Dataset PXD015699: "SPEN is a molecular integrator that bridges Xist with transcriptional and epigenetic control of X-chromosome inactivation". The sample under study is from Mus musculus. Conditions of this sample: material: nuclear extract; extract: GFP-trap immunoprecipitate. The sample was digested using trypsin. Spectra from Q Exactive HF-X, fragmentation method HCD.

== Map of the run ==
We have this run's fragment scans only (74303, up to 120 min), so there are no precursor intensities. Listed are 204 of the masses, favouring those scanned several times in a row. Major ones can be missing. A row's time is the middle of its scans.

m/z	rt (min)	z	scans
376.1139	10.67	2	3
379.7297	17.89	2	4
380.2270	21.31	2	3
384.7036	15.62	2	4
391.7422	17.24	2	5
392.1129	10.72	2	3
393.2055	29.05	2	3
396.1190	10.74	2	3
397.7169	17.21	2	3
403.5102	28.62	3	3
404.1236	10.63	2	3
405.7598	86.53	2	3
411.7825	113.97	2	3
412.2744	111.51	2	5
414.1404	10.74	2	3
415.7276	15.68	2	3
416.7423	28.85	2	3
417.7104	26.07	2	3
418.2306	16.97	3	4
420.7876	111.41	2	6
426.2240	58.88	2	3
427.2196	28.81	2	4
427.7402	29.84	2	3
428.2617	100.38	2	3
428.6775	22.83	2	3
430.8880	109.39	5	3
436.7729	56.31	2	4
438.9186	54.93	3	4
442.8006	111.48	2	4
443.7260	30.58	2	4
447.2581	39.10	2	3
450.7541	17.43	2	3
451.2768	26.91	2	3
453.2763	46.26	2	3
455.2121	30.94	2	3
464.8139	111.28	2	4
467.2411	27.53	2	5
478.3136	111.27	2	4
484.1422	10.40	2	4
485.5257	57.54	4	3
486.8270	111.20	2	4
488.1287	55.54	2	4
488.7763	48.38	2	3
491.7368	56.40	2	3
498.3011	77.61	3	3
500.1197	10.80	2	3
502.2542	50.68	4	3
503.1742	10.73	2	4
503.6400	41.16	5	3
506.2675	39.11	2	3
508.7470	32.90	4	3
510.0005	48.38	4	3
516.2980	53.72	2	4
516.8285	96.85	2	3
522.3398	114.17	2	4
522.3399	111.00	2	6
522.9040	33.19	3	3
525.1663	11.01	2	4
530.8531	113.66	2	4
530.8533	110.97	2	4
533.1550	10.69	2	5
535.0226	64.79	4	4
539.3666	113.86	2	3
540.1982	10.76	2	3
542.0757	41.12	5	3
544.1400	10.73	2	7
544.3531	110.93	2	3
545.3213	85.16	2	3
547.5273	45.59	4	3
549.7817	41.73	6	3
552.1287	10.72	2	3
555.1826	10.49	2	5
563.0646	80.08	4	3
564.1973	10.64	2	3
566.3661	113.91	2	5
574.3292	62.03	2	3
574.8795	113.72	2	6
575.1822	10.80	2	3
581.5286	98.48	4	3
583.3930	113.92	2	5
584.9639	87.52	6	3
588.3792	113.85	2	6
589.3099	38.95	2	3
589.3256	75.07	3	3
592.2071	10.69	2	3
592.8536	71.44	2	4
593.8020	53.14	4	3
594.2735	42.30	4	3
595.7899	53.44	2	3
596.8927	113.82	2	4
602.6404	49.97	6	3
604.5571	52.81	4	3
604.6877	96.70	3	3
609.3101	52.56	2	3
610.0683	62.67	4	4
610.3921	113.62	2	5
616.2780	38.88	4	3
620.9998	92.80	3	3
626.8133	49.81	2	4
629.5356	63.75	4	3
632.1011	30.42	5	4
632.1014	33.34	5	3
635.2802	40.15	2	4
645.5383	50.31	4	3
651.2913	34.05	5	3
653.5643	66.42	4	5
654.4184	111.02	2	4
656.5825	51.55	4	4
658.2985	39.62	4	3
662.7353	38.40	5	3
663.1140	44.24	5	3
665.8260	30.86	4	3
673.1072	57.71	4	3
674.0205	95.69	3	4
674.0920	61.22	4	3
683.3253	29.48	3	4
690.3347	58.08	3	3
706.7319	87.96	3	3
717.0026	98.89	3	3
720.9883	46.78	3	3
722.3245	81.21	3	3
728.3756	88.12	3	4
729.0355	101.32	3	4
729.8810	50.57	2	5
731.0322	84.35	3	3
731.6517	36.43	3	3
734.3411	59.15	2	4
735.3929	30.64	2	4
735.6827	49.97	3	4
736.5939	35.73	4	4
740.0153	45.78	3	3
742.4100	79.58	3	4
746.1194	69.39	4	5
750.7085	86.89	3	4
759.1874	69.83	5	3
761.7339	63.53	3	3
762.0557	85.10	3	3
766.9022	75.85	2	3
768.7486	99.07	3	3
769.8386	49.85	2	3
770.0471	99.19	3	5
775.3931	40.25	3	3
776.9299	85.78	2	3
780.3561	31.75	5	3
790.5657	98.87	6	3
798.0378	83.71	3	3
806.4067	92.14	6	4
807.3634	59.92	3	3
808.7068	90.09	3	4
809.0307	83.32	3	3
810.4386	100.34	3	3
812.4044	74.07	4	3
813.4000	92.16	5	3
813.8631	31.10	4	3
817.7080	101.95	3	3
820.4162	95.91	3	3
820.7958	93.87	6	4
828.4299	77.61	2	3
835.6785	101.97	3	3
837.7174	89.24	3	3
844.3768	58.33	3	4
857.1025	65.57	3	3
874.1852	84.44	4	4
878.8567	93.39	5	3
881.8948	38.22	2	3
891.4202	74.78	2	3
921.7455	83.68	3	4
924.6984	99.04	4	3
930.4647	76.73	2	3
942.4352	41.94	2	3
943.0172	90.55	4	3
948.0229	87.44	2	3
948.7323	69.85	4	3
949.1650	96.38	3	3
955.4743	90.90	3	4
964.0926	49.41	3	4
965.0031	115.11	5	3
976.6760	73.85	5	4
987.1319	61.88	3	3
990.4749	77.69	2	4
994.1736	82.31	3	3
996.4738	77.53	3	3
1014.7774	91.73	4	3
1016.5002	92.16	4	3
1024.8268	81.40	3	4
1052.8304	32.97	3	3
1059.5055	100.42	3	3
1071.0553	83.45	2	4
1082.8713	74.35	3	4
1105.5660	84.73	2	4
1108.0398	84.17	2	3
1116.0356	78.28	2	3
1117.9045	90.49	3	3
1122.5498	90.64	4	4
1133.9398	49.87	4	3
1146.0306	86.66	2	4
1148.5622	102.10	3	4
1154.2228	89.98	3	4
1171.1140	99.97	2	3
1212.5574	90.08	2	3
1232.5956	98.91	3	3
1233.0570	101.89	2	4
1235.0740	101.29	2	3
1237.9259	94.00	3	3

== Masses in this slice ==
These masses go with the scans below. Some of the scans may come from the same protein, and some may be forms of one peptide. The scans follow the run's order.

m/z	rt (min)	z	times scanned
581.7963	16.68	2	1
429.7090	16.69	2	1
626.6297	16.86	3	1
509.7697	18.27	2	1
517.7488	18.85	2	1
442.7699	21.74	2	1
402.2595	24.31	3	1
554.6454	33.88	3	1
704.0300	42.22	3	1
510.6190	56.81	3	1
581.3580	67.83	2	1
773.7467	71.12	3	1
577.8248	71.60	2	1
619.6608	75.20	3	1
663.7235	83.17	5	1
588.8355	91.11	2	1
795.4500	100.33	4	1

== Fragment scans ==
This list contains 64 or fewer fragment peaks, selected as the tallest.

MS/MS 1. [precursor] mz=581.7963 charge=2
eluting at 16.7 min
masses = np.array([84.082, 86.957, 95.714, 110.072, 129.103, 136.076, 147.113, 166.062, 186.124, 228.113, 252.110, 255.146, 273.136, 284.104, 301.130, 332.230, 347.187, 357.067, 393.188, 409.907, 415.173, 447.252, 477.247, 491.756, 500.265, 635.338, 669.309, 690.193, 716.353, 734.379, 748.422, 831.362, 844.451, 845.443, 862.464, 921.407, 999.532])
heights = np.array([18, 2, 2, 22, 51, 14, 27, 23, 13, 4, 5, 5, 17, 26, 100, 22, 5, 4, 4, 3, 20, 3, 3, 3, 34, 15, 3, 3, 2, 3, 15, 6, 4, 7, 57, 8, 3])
Assignments:
b2: 301.130
y8: 862.464
y1-H2O: 129.103
y9(2+): 500.265
y1: 147.113
y3: 332.230
imm H: 110.072
b3: 415.173
imm K-NH3: 84.082
a2: 273.136
y7: 748.422
y6: 635.338
imm Y: 136.076
GK internal: 186.124
y8-NH3: 845.443
b7: 831.362
HN internal: 252.110
y8-H2O: 844.451
y4: 447.252
y9-NH3(2+): 491.756
y9: 999.532
Possible sequences: {"YHNLSTDGKK": 0.99}
Source protein: Developmental pluripotency-associated protein 2 (Dppa2, Q9CWH0)

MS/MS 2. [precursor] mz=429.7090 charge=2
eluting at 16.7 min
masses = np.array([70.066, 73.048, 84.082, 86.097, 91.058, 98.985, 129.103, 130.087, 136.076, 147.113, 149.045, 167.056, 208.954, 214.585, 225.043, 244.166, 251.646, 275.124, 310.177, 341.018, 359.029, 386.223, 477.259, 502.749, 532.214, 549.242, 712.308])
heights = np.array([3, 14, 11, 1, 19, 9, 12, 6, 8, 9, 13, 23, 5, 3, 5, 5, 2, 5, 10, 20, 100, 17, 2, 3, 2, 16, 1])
Assignments: none
Possible sequences: unidentified

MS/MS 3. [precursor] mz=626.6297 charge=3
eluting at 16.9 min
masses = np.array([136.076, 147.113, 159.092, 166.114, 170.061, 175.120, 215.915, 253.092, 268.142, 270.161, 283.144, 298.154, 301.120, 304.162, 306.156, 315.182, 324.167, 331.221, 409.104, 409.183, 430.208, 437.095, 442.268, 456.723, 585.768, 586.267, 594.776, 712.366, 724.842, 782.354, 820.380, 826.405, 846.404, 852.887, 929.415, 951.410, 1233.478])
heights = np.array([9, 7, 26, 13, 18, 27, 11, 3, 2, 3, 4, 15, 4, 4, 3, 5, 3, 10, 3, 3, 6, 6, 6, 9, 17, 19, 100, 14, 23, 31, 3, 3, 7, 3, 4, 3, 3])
Assignments:
y13(2+): 782.354
y1: 175.120
imm W: 159.092
y12(2+): 724.842
b2-NH3: 298.154
y2(2+): 166.114
y2: 331.221
y7(2+): 456.723
y14(2+): 846.404
b3: 430.208
b2: 315.182
DH internal: 253.092
b7-NH3: 820.380
Possible sequences: {"WKDHNVGEHSQNDRR": 0.90}
Source protein: Predicted gene 17067 (Gm17067, E9Q6S4)

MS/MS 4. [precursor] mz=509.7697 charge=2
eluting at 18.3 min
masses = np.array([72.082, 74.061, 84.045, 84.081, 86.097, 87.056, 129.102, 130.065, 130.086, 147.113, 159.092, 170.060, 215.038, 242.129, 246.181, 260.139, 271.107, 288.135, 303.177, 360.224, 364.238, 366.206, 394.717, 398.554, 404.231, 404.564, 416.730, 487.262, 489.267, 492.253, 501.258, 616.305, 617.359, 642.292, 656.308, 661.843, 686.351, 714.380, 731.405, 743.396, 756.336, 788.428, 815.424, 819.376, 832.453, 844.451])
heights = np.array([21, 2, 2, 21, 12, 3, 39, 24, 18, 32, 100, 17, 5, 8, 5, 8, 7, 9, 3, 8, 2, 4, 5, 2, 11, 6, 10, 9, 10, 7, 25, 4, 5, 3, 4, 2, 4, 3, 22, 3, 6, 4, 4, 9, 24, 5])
Assignments:
imm W: 159.092
y1-H2O: 129.102
y1: 147.113
precursor-NH3(2+): 501.258
y7: 832.453
y6: 731.405
imm K-NH3: 84.081
imm V: 72.082
y1-NH3: 130.086
y7(2+): 416.730
y4: 489.267
b2: 288.135
y3: 360.224
a2: 260.139
b6-NH3: 756.336
y2: 246.181
y5: 617.359
y6(2+): 366.206
y7-NH3: 815.424
imm N: 87.056
b5-NH3: 642.292
y6-NH3: 714.380
imm E-H2O: 84.045
imm T: 74.061
Possible sequences: {"WTNKENVK": 0.99}
Source protein: Probable ATP-dependent RNA helicase DHX40 (Dhx40, Q6PE54)

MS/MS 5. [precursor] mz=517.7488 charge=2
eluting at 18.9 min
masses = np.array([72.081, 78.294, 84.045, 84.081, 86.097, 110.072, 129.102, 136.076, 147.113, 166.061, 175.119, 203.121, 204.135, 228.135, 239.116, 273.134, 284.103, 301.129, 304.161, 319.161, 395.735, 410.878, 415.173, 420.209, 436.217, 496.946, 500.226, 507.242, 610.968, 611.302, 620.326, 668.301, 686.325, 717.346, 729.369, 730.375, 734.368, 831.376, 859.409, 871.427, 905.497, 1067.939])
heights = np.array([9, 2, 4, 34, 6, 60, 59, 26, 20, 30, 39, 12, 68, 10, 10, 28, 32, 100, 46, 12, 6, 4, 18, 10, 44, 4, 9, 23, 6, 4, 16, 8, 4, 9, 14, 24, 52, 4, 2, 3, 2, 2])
Compared with scan 1, the neutral mass is about 128.10 Da lighter. Recurring here: scan 1's b2, b3 and y1. Shifted by that mass: scan 1's y3 to 204.135 (y2 here), y4 to 319.161 (y3 here), y6 to 507.242 (y5 here), y7 to 620.326 (y6 here), y8 to 734.368 (y7 here).
Assignments:
b2: 301.129
y2: 204.135
imm H: 110.072
y1-H2O: 129.102
y7: 734.368
y8(2+): 436.217
imm K-NH3: 84.081
a2: 273.134
imm Y: 136.076
y5: 507.242
y1: 147.113
b3: 415.173
y6: 620.326
y3: 319.161
y4: 420.209
NL internal: 228.135
y7-NH3: 717.346
imm L/I: 86.097
y8: 871.427
Possible sequences: {"YHNLSTDGK": 0.99}
Source protein: Developmental pluripotency-associated protein 2 (Dppa2, Q9CWH0)

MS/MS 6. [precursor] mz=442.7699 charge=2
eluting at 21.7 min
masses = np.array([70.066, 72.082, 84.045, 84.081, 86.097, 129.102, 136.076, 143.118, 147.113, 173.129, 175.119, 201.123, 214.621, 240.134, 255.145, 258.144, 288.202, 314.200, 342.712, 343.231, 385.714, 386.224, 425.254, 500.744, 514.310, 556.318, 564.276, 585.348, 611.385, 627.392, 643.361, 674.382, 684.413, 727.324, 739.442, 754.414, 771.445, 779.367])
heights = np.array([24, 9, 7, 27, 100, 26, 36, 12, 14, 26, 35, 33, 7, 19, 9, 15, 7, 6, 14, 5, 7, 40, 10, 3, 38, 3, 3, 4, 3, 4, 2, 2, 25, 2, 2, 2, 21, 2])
Assignments:
imm L/I: 86.097
y8(2+): 386.224
y5: 514.310
b2: 201.123
imm K-NH3: 84.081
a2: 173.129
y1-H2O: 129.102
y7: 684.413
imm P: 70.066
y8: 771.445
b3-H2O: 240.134
b3: 258.144
y1: 147.113
y7(2+): 342.712
y6(2+): 314.200
y6: 627.392
y8-NH3: 754.414
Possible sequences: {"LSGLGGPRK": 0.99}
Source protein: LIM domain-containing protein ajuba (Ajuba, Q91XC0)

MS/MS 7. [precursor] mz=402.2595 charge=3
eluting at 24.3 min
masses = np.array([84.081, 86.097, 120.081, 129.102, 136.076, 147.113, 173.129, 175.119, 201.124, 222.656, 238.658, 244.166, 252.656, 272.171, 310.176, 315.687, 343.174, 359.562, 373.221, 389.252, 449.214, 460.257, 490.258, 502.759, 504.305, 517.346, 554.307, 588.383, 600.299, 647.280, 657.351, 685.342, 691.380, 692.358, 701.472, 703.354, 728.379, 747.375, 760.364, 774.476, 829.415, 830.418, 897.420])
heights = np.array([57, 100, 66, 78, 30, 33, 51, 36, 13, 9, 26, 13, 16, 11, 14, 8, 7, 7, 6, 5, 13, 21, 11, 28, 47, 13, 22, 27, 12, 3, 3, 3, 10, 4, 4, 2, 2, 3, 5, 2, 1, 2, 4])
Assignments:
imm L/I: 86.097
y1-H2O: 129.102
imm K-NH3: 84.081
b4: 504.305
b3-H2O(2+): 175.119
y1: 147.113
y5: 588.383
b4(2+): 252.656
y4: 517.346
y6: 701.472
Possible sequences: {"IRPHIATLRK": 0.90}
Source protein: Pumilio homolog 1 (Pum1, Q80U78)

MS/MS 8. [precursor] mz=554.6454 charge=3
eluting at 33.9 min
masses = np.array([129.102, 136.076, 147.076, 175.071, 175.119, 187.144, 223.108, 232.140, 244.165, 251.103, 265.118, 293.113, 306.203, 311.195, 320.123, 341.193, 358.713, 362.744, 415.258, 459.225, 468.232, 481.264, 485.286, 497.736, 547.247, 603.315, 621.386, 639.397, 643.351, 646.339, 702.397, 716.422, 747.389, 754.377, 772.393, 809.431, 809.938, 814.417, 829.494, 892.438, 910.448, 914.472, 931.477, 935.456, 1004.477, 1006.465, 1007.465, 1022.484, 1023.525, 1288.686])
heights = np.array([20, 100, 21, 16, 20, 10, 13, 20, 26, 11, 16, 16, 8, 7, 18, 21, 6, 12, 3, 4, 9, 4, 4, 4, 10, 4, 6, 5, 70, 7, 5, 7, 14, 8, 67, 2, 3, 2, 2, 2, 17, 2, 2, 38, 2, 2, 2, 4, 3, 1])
Assignments:
imm Y: 136.076
y2: 244.165
y1-H2O: 129.102
y8: 910.448
y7: 747.389
b6-H2O(2+): 311.195
y6: 646.339
b6-H2O: 621.386
b6: 639.397
y11-H2O(2+): 603.315
y9: 1023.525
y8-H2O: 892.438
Possible sequences: {"RKPGVTIYTDSSLPK": 0.90}
Source protein: Zinc finger, MYM domain containing 1 (Zmym1, Q3TJB1)

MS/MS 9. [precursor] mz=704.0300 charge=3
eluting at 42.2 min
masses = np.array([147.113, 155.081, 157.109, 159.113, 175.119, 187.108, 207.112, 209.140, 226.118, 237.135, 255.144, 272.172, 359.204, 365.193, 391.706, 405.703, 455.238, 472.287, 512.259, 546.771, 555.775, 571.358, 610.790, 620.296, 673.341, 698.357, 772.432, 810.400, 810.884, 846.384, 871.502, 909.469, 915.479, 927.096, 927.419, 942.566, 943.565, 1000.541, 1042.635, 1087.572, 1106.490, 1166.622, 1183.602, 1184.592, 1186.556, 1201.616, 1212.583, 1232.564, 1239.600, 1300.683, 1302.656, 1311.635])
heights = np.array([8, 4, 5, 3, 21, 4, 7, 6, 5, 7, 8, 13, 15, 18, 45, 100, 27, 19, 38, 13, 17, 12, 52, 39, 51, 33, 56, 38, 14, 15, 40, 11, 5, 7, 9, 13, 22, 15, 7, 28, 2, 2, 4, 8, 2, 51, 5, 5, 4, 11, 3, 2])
Assignments:
b7(2+): 405.703
y7: 772.432
b6: 673.341
y11: 1201.616
y8: 871.502
b11(2+): 620.296
b9(2+): 512.259
b7: 810.400
precursor-NH3(3+): 698.357
y10: 1087.572
b8(2+): 455.238
y1: 175.119
y4: 472.287
b10(2+): 555.775
y3: 359.204
y9: 1000.541
b10-H2O(2+): 546.771
y2: 272.172
y5: 571.358
y12: 1300.683
b8: 909.469
y11-NH3: 1184.592
y2-NH3: 255.144
b2-NH3: 237.135
y1-H2O: 157.109
SV internal: 187.108
PG internal: 155.081
y11-H2O: 1183.602
SV-CO internal: 159.113
Possible sequences: {"RPGQSFHVNSEVNSVLSPR": 0.99}
Source protein: Pumilio homolog 1 (Pum1, Q80U78)

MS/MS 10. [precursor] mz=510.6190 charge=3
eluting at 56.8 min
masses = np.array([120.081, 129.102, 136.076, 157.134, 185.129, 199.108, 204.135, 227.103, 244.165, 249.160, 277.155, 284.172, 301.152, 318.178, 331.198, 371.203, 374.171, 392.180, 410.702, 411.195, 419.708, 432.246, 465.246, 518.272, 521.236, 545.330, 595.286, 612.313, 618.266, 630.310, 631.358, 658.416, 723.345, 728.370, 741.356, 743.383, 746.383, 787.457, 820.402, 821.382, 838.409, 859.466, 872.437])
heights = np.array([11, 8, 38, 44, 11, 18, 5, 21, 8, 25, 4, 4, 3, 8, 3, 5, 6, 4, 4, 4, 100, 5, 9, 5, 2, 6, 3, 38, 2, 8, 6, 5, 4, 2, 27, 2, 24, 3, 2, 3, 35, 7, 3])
Assignments:
y1-H2O: 129.102
b6: 630.310
y2: 244.165
y5: 545.330
y4: 432.246
y6: 658.416
y3: 331.198
y7: 787.457
b8: 872.437
Possible sequences: {"KEESGVLEILTSPK": 0.90}
Source protein: Developmental pluripotency-associated protein 2 (Dppa2, Q9CWH0)

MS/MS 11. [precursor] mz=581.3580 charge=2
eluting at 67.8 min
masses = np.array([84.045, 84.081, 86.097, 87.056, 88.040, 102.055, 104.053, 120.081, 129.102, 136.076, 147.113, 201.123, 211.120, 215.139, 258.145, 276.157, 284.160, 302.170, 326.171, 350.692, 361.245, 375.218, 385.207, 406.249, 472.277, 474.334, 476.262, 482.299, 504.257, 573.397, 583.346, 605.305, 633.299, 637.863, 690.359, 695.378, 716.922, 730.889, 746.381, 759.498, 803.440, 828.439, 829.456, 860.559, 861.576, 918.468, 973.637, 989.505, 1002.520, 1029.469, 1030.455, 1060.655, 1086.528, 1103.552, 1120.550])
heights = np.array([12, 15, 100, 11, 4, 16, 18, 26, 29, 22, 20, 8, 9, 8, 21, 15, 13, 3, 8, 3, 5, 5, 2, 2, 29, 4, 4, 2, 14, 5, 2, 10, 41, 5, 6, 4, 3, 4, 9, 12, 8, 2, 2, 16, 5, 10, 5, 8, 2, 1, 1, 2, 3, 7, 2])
Assignments:
imm L/I: 86.097
y1-H2O: 129.102
y1: 147.113
y8: 860.559
imm K-NH3: 84.081
b3-H2O: 284.160
y7: 759.498
y5: 573.397
y9: 973.637
y3: 361.245
y4: 474.334
b3: 302.170
b4-H2O: 385.207
y10: 1060.655
Possible sequences: {"TSLTSVVLTLK": 0.99}
Source protein: Probable ATP-dependent RNA helicase DHX40 (Dhx40, Q6PE54)
Apparently also in the isolation window: ARFEELNADLFRGTLDPVEK (4+, m/z 580.80): y2 276.157, y4 472.277, b4 504.257, b5 633.299, b6 746.381

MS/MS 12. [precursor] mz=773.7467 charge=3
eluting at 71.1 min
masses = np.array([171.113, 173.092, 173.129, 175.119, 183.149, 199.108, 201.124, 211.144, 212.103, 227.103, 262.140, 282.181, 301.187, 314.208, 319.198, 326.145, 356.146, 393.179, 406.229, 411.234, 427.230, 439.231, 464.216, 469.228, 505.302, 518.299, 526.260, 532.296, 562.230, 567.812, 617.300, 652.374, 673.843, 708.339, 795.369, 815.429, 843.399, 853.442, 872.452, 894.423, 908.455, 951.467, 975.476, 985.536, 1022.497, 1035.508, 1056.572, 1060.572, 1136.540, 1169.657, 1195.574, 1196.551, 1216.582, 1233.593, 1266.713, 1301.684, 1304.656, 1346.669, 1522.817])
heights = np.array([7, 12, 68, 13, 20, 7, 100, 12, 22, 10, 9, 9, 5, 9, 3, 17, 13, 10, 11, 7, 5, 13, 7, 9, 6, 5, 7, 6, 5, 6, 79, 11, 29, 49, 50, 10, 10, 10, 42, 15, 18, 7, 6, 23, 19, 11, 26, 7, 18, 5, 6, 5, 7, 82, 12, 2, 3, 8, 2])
Assignments:
y2-NH3: 201.124
y8: 872.452
y10: 1056.572
y9: 985.536
PEE internal: 356.146
y12: 1266.713
a2: 173.092
b9-H2O: 1035.508
y4: 406.229
y7: 815.429
PEEL internal: 469.228
PLA internal: 282.181
y5: 505.302
y11: 1169.657
y3-H2O: 301.187
y3: 319.198
y14: 1522.817
Possible sequences: {"EAPEELKQQPLALGYFVSTAK": 0.99}
Source protein: Mediator of RNA polymerase II transcription subunit 13-like (Med13l, Q6JPI3)
Apparently also in the isolation window: TVLPNNLSPFAMDK (2+, m/z 773.90): y2 262.140, b3 314.208, y3 393.179, y4 464.216, y6 708.339, y7 795.369, y8 908.455, y9 1022.497, y10 1136.540, y11 1233.593, y12 1346.669

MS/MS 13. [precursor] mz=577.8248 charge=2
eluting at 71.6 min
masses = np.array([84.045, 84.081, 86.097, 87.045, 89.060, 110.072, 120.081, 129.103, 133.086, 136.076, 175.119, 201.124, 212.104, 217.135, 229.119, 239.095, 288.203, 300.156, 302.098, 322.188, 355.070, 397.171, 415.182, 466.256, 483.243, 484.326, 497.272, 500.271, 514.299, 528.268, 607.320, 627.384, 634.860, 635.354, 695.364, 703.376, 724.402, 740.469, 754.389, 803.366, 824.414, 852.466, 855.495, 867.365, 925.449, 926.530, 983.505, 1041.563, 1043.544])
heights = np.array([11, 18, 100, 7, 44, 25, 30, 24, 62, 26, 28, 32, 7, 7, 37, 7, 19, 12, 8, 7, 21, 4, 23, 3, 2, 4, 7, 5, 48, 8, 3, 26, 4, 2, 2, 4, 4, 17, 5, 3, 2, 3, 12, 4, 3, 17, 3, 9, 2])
Assignments:
imm L/I: 86.097
y4: 514.299
b2: 229.119
a2: 201.124
y1: 175.119
y5: 627.384
b4: 415.182
y2: 288.203
y8: 926.530
y6: 740.469
y7: 855.495
b3: 300.156
imm E-H2O: 84.045
y9: 1041.563
DAD internal: 302.098
b5: 528.268
y4-NH3: 497.272
a5: 500.271
b4-H2O: 397.171
Possible sequences: {"LDADIIPELR": 0.99}
Source protein: Zinc finger, MYM domain containing 1 (Zmym1, Q3TJB1)

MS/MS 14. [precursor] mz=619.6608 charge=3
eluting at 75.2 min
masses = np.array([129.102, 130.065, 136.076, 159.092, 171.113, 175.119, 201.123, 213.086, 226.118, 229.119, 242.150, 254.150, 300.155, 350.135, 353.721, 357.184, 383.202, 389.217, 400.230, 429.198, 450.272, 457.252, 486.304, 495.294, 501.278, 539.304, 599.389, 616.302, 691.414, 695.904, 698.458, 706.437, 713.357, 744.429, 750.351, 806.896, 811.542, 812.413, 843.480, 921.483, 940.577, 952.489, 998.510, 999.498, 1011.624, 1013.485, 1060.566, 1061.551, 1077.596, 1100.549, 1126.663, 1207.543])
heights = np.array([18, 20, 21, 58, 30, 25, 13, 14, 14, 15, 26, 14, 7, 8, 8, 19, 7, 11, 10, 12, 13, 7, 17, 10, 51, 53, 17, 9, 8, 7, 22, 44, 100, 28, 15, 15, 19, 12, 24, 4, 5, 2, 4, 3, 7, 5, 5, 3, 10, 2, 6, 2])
Assignments:
y6: 713.357
imm W: 159.092
y4: 501.278
b2: 242.150
y1: 175.119
y6(2+): 357.184
b3: 389.217
y3: 400.230
y5: 616.302
y3-NH3: 383.202
y8: 998.510
Possible sequences: {"LQFLAGQTWVPDTPQR": 0.99}
Source protein: Developmental pluripotency-associated protein 2 (Dppa2, Q9CWH0)
Apparently also in the isolation window: IDAELVLPTIR (2+, m/z 620.37): b2 229.119, b3 300.155, b4 429.198, y4 486.304, y5 599.389, y6 698.458, y7 811.542, y8 940.577, y9 1011.624

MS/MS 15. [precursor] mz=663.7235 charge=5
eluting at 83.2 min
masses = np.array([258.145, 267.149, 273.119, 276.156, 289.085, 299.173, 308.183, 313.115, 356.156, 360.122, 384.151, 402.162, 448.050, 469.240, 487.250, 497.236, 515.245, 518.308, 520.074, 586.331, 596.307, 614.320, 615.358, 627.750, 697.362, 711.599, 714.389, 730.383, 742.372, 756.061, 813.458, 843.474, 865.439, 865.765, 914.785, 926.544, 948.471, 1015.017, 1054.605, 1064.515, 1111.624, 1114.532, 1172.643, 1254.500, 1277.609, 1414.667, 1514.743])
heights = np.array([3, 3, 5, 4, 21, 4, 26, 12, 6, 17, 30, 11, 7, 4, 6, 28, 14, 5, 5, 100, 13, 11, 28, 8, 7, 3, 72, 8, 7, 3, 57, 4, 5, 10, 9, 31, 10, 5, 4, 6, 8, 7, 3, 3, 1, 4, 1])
Assignments:
y5: 615.358
y5(2+): 308.183
b2: 289.085
b3: 360.122
y6: 730.383
y21(3+): 865.439
y4: 518.308
y16(2+): 1015.017
y7: 843.474
Possible sequences: {"(+42.01)-MDALTFDDVHVHFTREEWSLLDPSQKR": 0.90}
Source protein: Predicted gene 17067 (Gm17067, E9Q6S4)

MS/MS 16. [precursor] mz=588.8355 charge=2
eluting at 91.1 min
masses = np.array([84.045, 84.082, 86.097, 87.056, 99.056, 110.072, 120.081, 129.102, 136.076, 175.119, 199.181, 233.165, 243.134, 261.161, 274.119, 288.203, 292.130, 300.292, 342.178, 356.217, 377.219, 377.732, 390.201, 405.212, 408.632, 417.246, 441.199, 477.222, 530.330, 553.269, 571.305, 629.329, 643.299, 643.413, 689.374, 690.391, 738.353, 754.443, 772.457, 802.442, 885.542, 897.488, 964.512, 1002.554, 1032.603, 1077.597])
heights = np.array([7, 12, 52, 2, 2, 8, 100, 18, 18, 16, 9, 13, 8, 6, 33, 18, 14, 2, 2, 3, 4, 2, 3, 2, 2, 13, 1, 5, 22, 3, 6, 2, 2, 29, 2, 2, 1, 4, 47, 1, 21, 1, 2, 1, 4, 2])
Assignments:
imm F: 120.081
imm L/I: 86.097
y6: 772.457
b3-H2O: 274.119
y5: 643.413
y4: 530.330
y7: 885.542
y2: 288.203
y1: 175.119
b3: 292.130
y3: 417.246
FL-CO internal: 233.165
LE internal: 243.134
imm E-H2O: 84.045
FL internal: 261.161
y6-H2O: 754.443
y8: 1032.603
a4: 377.219
FLE internal: 390.201
LEL internal: 356.217
b4: 405.212
b6-H2O: 629.329
b9: 1002.554
Possible sequences: {"GSFLELLELR": 0.99}
Source protein: Zinc finger, MYM domain containing 1 (Zmym1, Q3TJB1)

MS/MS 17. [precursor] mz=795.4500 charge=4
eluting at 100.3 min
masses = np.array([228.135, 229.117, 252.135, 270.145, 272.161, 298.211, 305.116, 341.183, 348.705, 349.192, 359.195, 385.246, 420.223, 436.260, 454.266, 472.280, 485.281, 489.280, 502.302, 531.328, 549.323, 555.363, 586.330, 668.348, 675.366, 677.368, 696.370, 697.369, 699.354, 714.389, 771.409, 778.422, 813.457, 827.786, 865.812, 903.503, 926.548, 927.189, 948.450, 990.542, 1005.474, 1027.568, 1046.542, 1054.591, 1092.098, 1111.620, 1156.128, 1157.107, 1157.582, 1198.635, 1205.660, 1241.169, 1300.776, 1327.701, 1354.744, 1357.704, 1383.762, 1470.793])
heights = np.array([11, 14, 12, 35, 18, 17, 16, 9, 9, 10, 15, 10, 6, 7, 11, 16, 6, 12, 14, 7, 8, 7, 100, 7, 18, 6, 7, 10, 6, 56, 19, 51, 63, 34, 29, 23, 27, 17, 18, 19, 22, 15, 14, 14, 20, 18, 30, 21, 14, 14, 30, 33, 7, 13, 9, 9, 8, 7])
Assignments:
b3-H2O: 270.145
y22(3+): 827.786
y22(2+): 1241.169
y20(2+): 1156.128
y21(2+): 1205.660
SLA internal: 272.161
LAL internal: 298.211
b5: 472.280
y18(2+): 1027.568
SSLA internal: 359.195
LGG internal: 228.135
b5-H2O: 454.266
SLAL internal: 385.246
y12: 1357.704
y10(2+): 549.323
y13: 1470.793
Possible sequences: {"LSSLALIAVEQELVNKLMEPERLGGIVEK": 0.85}
Source protein: Zinc finger, MYM domain containing 1 (Zmym1, Q3TJB1)

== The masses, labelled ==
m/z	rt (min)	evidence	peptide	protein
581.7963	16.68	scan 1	YHNLSTDGKK	Dppa2
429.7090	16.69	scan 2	unassigned	-
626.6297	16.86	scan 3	WKDHNVGEHSQNDRR	Predicted gene 17067 (E9Q6S4)
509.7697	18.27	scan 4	WTNKENVK	Dhx40
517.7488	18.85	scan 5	YHNLSTDGK	Dppa2
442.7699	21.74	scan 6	LSGLGGPRK	Ajuba
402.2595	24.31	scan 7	IRPHIATLRK	Pum1
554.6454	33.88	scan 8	RKPGVTIYTDSSLPK	Zmym1
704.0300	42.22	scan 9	RPGQSFHVNSEVNSVLSPR	Pum1
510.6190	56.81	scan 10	KEESGVLEILTSPK	Dppa2
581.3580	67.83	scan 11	TSLTSVVLTLK	Dhx40
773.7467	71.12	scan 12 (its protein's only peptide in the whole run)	EAPEELKQQPLALGYFVSTAK	Med13l (rests on one peptide)
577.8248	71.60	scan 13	LDADIIPELR	Zmym1
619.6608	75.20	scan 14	LQFLAGQTWVPDTPQR	Dppa2
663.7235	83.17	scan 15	(+42.01)-MDALTFDDVHVHFTREEWSLLDPSQKR	Predicted gene 17067 (E9Q6S4)
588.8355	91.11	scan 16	GSFLELLELR	Zmym1
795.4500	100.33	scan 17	LSSLALIAVEQELVNKLMEPERLGGIVEK	Zmym1

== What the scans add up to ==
- Scans 1, 5, 10 and 14: 4 peptides of Developmental pluripotency-associated protein 2 (Dppa2, Q9CWH0). These scans cover residues 99-108, 160-173 and 232-247 of its 301 residues.
- Scans 3 and 15: 2 peptides of Predicted gene 17067 (Gm17067, E9Q6S4). These scans cover residues 1-27 and 47-61 of its 354 residues.
- Scans 4 and 11: 2 peptides of Probable ATP-dependent RNA helicase DHX40 (Dhx40, Q6PE54). These scans cover residues 429-439 and 723-730 of its 779 residues.
- Scans 7 and 9: 2 peptides of Pumilio homolog 1 (Pum1, Q80U78). These scans cover residues 193-211 and 1147-1156 of its 1189 residues.
- Scans 8, 13, 16 and 17: 4 peptides of Zinc finger, MYM domain containing 1 (Zmym1, Q3TJB1). These scans cover residues 100-114, 426-435, 860-869 and 947-975 of its 983 residues.